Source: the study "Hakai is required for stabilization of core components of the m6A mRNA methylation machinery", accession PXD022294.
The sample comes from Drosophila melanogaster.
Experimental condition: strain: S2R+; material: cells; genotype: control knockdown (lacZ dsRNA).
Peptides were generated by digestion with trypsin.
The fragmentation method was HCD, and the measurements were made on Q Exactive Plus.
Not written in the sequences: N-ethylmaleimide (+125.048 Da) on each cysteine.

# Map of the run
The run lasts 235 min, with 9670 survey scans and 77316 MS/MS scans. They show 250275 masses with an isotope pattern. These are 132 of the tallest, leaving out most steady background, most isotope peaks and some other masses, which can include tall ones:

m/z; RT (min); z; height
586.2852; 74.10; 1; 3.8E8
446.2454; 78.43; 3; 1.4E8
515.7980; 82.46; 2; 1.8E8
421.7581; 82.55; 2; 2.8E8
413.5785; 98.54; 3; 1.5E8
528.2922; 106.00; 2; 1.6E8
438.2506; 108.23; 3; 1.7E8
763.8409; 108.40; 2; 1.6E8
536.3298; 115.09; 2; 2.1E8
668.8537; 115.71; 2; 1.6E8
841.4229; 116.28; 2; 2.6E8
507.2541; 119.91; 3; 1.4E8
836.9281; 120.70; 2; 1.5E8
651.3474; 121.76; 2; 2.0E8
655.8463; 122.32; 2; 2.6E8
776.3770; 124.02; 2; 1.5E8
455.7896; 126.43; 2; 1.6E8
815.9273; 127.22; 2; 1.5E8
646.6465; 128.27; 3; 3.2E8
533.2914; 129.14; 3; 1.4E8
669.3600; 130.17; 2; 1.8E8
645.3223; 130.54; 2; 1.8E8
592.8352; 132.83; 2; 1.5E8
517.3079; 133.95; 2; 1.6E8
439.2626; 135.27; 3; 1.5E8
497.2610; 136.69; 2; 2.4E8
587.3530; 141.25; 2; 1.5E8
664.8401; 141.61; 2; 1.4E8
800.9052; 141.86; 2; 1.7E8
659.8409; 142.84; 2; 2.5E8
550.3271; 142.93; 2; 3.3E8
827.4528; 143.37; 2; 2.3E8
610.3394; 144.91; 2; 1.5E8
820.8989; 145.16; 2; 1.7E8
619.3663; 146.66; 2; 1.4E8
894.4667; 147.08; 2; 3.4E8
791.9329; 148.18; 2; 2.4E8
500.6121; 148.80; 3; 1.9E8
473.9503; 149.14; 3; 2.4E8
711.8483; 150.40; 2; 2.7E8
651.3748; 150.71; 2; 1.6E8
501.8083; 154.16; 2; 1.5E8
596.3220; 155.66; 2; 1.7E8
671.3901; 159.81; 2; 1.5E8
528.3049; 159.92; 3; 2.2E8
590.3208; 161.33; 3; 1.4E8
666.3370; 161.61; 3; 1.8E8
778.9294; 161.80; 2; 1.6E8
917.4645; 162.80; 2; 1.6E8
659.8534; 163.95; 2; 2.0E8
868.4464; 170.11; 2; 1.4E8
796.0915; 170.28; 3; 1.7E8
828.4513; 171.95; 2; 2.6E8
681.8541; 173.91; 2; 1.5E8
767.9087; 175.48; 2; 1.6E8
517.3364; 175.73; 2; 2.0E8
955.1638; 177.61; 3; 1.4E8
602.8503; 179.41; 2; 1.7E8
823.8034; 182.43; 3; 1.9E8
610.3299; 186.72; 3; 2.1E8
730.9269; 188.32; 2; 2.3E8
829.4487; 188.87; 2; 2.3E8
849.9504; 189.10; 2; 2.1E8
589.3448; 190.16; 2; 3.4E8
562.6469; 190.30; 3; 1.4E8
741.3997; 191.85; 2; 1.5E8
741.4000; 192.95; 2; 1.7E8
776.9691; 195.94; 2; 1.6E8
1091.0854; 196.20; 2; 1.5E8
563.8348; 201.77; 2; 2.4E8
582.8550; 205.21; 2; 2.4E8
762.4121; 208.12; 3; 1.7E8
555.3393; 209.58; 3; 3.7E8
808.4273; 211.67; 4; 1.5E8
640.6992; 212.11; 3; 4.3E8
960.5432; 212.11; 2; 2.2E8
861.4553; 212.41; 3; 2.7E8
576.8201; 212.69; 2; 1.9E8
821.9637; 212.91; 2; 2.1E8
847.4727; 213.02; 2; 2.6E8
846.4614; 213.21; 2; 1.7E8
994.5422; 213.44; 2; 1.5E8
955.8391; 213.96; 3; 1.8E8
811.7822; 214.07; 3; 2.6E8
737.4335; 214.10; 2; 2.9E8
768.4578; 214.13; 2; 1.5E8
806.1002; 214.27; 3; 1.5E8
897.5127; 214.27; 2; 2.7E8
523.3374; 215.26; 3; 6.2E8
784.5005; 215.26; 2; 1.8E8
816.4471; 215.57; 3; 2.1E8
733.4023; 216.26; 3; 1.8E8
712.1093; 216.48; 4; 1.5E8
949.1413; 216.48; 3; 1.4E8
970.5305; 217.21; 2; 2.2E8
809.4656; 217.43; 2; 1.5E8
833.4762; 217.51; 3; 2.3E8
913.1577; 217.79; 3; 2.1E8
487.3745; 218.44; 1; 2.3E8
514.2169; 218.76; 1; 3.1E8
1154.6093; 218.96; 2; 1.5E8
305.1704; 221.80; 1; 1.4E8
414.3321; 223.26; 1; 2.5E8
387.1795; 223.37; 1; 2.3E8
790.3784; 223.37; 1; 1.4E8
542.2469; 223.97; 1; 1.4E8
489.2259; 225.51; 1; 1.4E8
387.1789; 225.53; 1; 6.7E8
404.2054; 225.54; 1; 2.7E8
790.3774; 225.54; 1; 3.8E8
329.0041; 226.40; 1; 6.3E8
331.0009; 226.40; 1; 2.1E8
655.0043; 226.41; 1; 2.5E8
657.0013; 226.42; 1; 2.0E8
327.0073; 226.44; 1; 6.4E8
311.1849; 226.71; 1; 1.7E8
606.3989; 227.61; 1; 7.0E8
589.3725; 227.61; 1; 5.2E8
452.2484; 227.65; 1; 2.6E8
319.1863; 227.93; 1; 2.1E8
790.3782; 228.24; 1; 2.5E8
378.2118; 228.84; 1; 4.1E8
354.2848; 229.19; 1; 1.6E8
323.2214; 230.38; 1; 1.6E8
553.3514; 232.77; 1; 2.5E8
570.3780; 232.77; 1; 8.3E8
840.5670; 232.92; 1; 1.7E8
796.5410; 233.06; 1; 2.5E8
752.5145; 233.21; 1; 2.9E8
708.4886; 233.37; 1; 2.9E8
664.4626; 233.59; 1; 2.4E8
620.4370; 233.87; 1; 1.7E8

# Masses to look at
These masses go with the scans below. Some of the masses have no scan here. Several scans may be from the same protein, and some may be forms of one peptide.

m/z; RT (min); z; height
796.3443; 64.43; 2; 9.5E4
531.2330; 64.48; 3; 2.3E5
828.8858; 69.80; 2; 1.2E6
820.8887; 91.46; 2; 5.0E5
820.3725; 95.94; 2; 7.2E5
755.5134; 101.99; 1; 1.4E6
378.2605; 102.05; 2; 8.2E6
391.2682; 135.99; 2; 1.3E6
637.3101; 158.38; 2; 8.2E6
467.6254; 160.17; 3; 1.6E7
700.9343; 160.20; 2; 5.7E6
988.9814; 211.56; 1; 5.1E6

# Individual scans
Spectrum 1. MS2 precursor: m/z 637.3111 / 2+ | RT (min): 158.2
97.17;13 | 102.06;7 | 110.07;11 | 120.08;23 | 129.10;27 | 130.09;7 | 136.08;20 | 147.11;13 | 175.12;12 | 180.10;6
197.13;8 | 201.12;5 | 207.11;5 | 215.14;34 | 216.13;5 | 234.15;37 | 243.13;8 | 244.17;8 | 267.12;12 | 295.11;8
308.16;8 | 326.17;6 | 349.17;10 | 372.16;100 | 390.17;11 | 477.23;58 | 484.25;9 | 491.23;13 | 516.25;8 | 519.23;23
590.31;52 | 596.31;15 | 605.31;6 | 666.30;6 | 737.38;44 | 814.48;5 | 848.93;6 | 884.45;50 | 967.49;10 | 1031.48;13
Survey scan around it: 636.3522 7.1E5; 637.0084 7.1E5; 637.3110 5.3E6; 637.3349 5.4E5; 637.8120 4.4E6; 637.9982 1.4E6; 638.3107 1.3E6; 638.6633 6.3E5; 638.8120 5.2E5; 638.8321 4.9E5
Suggested sequence: ELM[Oxidation]FFLGADSK (prob. 99%)
Protein: Probable ubiquitin carboxyl-terminal hydrolase FAF (faf, P55824)
Peak assignments: a1+ (102.06); imm. F (120.08); y1-H2O+ (129.10); y1-NH3+ (130.09); y1+ (147.11); a2+ (215.14); y2-H2O+ (216.13); y2+ (234.15); b2+ (243.13); int(M[Oxidation]F-CO) (267.12); int(M[Oxidation]F) (295.11); b3-CH4SO+ (326.17); y3+ (349.17); b3-H2O+ (372.16); b3+ (390.17); y5+ (477.23); y9-CH4SO++ (484.25); y9++ (516.25); b4-H2O+ (519.23); y6+ (590.31); precursor-CH4SO++ (605.31); b5-H2O+ (666.30); y7+ (737.38); y8+ (884.45); y9-CH4SO+ (967.49); y9+ (1031.48)

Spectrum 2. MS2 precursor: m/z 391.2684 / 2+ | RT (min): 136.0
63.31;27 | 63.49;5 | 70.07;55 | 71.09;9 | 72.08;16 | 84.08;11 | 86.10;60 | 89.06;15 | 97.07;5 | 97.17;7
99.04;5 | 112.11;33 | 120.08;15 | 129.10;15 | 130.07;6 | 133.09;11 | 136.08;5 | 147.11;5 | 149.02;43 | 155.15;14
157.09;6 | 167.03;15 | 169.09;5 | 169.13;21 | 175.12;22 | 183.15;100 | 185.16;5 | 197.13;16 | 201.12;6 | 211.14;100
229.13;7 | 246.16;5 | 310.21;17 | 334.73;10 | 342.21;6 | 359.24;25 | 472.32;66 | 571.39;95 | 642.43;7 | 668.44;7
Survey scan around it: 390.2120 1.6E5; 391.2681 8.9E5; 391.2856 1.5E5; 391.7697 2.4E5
Suggested sequence: [Delta:H(2)C(2)]-LAVILAR (prob. 85%)
Protein: Probable ubiquitin carboxyl-terminal hydrolase FAF (faf, P55824)
Peak assignments: imm. V (72.08); imm. L/I (86.10); a1+ (112.11); y1+ (175.12); a2+ (183.15); b2+ (211.14); y2-NH3+ (229.13); y2+ (246.16); b3+ (310.21); y3-NH3+ (342.21); y3+ (359.24); y4+ (472.32); y5+ (571.39); y6+ (642.43)

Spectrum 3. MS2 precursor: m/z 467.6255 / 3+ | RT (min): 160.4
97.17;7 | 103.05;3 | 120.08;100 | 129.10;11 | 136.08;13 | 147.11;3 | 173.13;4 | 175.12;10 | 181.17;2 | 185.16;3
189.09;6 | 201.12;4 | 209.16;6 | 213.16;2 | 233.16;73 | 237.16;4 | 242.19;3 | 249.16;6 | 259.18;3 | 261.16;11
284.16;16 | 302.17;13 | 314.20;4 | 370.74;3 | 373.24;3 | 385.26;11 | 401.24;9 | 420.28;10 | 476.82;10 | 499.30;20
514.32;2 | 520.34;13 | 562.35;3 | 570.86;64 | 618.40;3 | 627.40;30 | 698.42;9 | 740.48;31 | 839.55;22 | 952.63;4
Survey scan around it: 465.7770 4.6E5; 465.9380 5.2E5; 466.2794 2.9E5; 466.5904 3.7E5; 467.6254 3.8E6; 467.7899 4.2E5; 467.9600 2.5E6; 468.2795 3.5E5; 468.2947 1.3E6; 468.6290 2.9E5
Suggested sequence: FITSIVLKNPLR (prob. 99%)
Protein: Probable ubiquitin carboxyl-terminal hydrolase FAF (faf, P55824)
Peak assignments: imm. F (120.08); int(SI-CO) (173.13); y1+ (175.12); int(IV-CO) (185.16); int(TS) (189.09); int(SI) (201.12); int(IV) (213.16); a2+ (233.16); int(LK) (242.19); b2+ (261.16); int(ITS-H2O) (284.16); int(ITS) (302.17); y5++ (314.20); y6++ (370.74); y3+ (385.26); int(TSIV) (401.24); y7++ (420.28); y8++ (476.82); y4+ (499.30); y9++ (520.34); y10-NH3++ (562.35); y10++ (570.86); y11-H2O++ (618.40); y5+ (627.40); y6+ (740.48); y7+ (839.55); y8+ (952.63)

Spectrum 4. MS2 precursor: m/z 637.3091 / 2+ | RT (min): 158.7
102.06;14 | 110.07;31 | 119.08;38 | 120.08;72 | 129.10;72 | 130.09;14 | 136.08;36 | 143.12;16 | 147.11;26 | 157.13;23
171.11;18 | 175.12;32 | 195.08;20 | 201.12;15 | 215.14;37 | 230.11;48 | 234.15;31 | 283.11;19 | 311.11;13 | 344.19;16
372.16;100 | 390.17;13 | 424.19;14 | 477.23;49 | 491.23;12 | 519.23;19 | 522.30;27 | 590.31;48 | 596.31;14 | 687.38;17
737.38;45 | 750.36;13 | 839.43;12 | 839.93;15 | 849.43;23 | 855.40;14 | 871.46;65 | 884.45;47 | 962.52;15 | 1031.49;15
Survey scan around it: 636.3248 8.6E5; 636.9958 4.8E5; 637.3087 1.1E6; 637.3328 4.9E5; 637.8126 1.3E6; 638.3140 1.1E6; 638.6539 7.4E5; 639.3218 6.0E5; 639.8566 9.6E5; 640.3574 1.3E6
Same precursor as scan 1 and at about the same time. The peaks in common include scan 1's b3+, y1+, y2+, y5+, y6+, y7+, y8+ and y9+.
Suggested sequence: ELM[Oxidation]FFLGADSK (prob. 99%)
Protein: Probable ubiquitin carboxyl-terminal hydrolase FAF (faf, P55824)
Peak assignments: a1+ (102.06); imm. F (120.08); y1-H2O+ (129.10); y1-NH3+ (130.09); int(LG-CO) (143.12); y1+ (147.11); int(LG) (171.11); a2+ (215.14); y5-H2O++ (230.11); y2+ (234.15); b3-H2O+ (372.16); b3+ (390.17); y5+ (477.23); b4-H2O+ (519.23); y6+ (590.31); y7+ (737.38); y8+ (884.45); y9+ (1031.49)

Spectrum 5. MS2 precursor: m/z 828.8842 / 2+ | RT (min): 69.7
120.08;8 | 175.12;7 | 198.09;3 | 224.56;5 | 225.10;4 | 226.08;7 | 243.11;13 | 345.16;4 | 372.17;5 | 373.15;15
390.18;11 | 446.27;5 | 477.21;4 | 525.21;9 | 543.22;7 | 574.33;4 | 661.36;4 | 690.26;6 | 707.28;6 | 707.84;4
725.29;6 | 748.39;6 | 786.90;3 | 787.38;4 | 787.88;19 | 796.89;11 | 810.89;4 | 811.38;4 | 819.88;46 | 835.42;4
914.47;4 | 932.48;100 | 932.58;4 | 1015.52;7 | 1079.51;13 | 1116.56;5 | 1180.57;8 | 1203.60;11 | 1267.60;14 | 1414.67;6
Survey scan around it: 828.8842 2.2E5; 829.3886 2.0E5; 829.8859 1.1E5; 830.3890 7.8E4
Suggested sequence: QNFSTM[Oxidation]PSSSQGTLR (prob. 99%)
Protein: Probable ubiquitin carboxyl-terminal hydrolase FAF (faf, P55824)
Peak assignments: imm. F (120.08); y1+ (175.12); b2-H2O+ (225.10); b2-NH3+ (226.08); b2+ (243.11); b3-H2O+ (372.17); b3-NH3+ (373.15); b3+ (390.18); y4+ (446.27); b4+ (477.21); y5+ (574.33); y6+ (661.36); b6-H2O+ (707.28); y13++ (707.84); b6+ (725.29); y7+ (748.39); precursor-CH4SO++ (796.89); precursor-H2O++ (819.88); y8+ (835.42); y9-H2O+ (914.47); y9+ (932.48); y10-CH4SO+ (1015.52); y10+ (1079.51); y11-CH4SO+ (1116.56); y11+ (1180.57); y12-CH4SO+ (1203.60); y12+ (1267.60); y13+ (1414.67)

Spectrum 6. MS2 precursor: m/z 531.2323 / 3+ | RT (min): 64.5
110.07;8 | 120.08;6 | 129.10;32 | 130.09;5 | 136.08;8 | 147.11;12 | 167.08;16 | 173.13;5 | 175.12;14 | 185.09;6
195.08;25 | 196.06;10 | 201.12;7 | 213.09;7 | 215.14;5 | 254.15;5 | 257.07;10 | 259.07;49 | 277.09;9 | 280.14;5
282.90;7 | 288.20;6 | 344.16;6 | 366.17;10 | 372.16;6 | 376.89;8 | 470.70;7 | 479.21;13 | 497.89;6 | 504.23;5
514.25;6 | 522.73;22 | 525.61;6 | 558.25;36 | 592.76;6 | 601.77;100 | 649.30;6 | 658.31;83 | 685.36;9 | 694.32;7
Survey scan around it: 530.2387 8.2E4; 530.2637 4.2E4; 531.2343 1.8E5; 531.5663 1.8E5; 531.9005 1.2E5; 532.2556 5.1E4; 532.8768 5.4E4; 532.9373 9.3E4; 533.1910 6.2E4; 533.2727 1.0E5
Suggested sequence: EM[Oxidation]LSASPEGDRCR (prob. 99%)
Protein: Probable ubiquitin carboxyl-terminal hydrolase FAF (faf, P55824)
Peak assignments: int(SP-H2O) (167.08); int(LS-CO) (173.13); y1+ (175.12); int(SP) (185.09); int(LS) (201.12); b2-CH4SO+ (213.09); b2-H2O+ (259.07); b2+ (277.09); y3++ (280.14); y5++ (366.17); b3-H2O+ (372.16); y7-NH3++ (470.70); y7++ (479.21); y8++ (522.73); y9++ (558.25); y10-H2O++ (592.76); y10++ (601.77); y11-H2O++ (649.30); y11++ (658.31)

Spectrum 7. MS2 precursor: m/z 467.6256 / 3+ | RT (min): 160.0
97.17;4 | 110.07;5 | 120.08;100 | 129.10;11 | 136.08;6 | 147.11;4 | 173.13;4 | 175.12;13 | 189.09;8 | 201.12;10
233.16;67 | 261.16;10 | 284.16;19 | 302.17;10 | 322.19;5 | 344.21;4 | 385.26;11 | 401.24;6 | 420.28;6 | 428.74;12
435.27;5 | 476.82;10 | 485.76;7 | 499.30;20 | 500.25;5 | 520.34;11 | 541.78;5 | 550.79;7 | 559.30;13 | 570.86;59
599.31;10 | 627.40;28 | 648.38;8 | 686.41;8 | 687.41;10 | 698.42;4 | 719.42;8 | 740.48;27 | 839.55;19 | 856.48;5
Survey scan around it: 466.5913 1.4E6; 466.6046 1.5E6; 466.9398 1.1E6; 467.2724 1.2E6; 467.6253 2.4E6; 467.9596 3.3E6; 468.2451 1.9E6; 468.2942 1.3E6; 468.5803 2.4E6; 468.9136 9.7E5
The same precursor as scan 3 and at about the same time. Shared peaks include that scan's y4+, y5+, y6+, y7+, y7++, y8++, y9++ and y10++.
Suggested sequence: FITSIVLKNPLR (prob. 99%)
Protein: Probable ubiquitin carboxyl-terminal hydrolase FAF (faf, P55824)
Peak assignments: imm. F (120.08); int(SI-CO) (173.13); y1+ (175.12); int(TS) (189.09); int(SI) (201.12); a2+ (233.16); b2+ (261.16); int(ITS-H2O) (284.16); int(ITS) (302.17); y3+ (385.26); int(TSIV) (401.24); y7++ (420.28); y8++ (476.82); y4+ (499.30); y9++ (520.34); y10++ (570.86); y5+ (627.40); y6+ (740.48); y7+ (839.55)
Probable co-eluting peptide: DGLFNHANVLFR, 3+, precursor 468.25. Ions: y2+ (322.19); y3+ (435.27); y5+ (648.38); y6+ (719.42); y7+ (856.48)

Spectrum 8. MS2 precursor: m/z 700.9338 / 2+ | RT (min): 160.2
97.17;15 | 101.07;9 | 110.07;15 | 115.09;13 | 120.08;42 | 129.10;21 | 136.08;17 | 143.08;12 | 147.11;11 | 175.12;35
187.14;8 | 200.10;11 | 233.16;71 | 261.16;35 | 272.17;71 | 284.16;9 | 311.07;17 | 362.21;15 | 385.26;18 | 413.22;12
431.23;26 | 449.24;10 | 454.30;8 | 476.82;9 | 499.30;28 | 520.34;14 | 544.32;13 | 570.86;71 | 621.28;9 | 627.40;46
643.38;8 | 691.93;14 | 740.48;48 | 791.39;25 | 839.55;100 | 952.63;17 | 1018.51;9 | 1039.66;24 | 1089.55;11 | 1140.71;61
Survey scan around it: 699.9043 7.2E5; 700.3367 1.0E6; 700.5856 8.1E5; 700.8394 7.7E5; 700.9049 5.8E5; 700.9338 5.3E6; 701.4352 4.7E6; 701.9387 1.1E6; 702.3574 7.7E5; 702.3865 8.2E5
Same neutral mass as scan 3, at another charge and at about the same time. The peaks in common include that scan's y4+, y5+, y6+, y7+, y8+, y8++, y9++ and y10++.
Suggested sequence: FITSIVLKNPLR (prob. 99%)
Protein: Probable ubiquitin carboxyl-terminal hydrolase FAF (faf, P55824)
Peak assignments: imm. F (120.08); y1+ (175.12); a2+ (233.16); b2+ (261.16); b3+ (362.21); y3+ (385.26); b4-H2O+ (431.23); b4+ (449.24); y8++ (476.82); y4+ (499.30); y9++ (520.34); b5-H2O+ (544.32); y10++ (570.86); y5+ (627.40); b6-H2O+ (643.38); precursor-H2O++ (691.93); y6+ (740.48); y7+ (839.55); y8+ (952.63); y9+ (1039.66); y10+ (1140.71)

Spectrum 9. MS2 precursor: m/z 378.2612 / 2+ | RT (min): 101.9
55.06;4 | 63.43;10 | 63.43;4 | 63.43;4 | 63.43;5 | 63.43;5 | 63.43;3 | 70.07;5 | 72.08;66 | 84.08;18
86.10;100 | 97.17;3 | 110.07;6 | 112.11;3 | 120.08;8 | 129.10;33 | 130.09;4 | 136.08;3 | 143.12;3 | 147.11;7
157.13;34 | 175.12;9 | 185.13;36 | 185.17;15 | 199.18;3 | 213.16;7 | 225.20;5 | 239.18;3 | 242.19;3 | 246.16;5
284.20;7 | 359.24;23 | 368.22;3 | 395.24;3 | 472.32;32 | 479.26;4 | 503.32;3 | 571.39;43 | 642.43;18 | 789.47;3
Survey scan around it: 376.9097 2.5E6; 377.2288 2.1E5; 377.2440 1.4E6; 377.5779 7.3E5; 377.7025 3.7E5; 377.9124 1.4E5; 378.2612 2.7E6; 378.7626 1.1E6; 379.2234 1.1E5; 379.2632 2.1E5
Against scan 2, the neutral mass is about 26.01 Da lighter. Recurring here: scan 2's y1+, y2+, y3+, y4+, y5+ and y6+. Moved by the same mass: that scan's b2+ to 185.13, b3+ to 284.20.
Suggested sequence: LAVILAR (prob. 99%)
Protein: Probable ubiquitin carboxyl-terminal hydrolase FAF (faf, P55824)
Peak assignments: imm. V (72.08); imm. L/I (86.10); a2+ (157.13); y1+ (175.12); b2+ (185.13); int(VI-CO) (185.17); int(VI) (213.16); y2+ (246.16); b3+ (284.20); y3+ (359.24); y4+ (472.32); y5+ (571.39); y6+ (642.43)

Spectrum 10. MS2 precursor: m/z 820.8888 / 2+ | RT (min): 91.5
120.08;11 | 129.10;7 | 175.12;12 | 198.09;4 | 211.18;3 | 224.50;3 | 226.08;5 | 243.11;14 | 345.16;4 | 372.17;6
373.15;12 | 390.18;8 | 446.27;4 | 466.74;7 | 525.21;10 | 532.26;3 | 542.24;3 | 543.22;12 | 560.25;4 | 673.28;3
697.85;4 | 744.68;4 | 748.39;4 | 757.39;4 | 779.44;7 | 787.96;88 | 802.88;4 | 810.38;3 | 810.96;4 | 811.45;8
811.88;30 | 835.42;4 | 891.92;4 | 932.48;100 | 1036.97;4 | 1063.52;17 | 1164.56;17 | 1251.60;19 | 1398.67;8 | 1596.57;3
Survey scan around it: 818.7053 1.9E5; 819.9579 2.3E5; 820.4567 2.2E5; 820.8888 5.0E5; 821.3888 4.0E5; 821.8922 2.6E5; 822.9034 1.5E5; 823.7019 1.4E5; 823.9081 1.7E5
Relative to scan 5, this peptide measures about 15.99 Da lighter. Shared peaks include that scan's b2+, b3+, y1+, y4+, y7+, y8+ and y9+. Moved by the same mass: scan 5's y10+ to 1063.52, y11+ to 1164.56, y12+ to 1251.60, y13+ to 1398.67.
Suggested sequence: QNFSTMPSSSQGTLR (prob. 99%)
Protein: Probable ubiquitin carboxyl-terminal hydrolase FAF (faf, P55824)
Peak assignments: imm. F (120.08); y1+ (175.12); b2-NH3+ (226.08); b2+ (243.11); b3-H2O+ (372.17); b3-NH3+ (373.15); b3+ (390.18); y4+ (446.27); y9++ (466.74); y10++ (532.26); b5-H2O+ (560.25); y7+ (748.39); precursor-H2O++ (811.88); y8+ (835.42); y9+ (932.48); y10+ (1063.52); y11+ (1164.56); y12+ (1251.60); y13+ (1398.67)

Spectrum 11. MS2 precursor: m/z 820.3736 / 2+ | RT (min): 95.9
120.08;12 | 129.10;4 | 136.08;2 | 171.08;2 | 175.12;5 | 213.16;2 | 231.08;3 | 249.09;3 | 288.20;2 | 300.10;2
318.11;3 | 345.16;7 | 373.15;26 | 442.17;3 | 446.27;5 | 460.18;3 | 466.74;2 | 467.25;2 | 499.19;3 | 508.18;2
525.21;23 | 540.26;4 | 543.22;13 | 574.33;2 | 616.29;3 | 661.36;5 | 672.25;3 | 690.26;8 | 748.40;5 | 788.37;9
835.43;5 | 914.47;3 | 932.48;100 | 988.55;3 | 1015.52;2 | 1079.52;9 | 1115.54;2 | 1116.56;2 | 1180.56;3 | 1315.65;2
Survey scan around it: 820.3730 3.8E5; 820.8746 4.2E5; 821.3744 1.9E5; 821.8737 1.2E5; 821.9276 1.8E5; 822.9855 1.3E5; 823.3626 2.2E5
Relative to scan 5, the neutral mass is about 17.02 Da lighter. The peaks in common include scan 5's y4+, y5+, y6+, y7+, y8+, y9+, y10+ and y11+. Shifted by that mass: scan 5's b3+ to 373.15, b4+ to 460.18.
Suggested sequence: [Gln->pyro-Glu]-QNFSTM[Oxidation]PSSSQGTLR (prob. 99%)
Protein: Probable ubiquitin carboxyl-terminal hydrolase FAF (faf, P55824)
Peak assignments: imm. F (120.08); y1+ (175.12); int(TM[Oxidation]-H2O) (231.08); int(TM[Oxidation]) (249.09); y2+ (288.20); a3+ (345.16); b3+ (373.15); b4-H2O+ (442.17); y4+ (446.27); b4+ (460.18); y9++ (466.74); y9++ isotope (467.25); y10++ (540.26); b5-H2O+ (543.22); y5+ (574.33); y6+ (661.36); b6-H2O+ (690.26); y7+ (748.40); precursor-CH4SO++ (788.37); y8+ (835.43); y9-H2O+ (914.47); y9+ (932.48); y10-CH4SO+ (1015.52); y10+ (1079.52); y11+ (1180.56)

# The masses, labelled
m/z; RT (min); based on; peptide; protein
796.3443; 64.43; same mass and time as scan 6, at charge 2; EM[Oxidation]LSASPEGDRCR; faf
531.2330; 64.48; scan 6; EM[Oxidation]LSASPEGDRCR; faf
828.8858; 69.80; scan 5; QNFSTM[Oxidation]PSSSQGTLR; faf
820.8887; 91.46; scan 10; QNFSTMPSSSQGTLR; faf
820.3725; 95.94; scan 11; [Gln->pyro-Glu]-QNFSTM[Oxidation]PSSSQGTLR; faf
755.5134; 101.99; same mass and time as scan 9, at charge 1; LAVILAR; faf
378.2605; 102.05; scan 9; LAVILAR; faf
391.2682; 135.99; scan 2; [Delta:H(2)C(2)]-LAVILAR; faf
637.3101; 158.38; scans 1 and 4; ELM[Oxidation]FFLGADSK; faf
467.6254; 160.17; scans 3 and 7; FITSIVLKNPLR; faf
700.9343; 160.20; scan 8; FITSIVLKNPLR; faf
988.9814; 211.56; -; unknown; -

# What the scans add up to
- Scans 1, 2, 3, 4, 5, 6, 7, 8, 9, 10 and 11: 5 peptides of Probable ubiquitin carboxyl-terminal hydrolase FAF (faf, P55824). These scans cover residues 1310-1324, 1330-1349, 1436-1447 and 1557-1567 of its 2778 residues.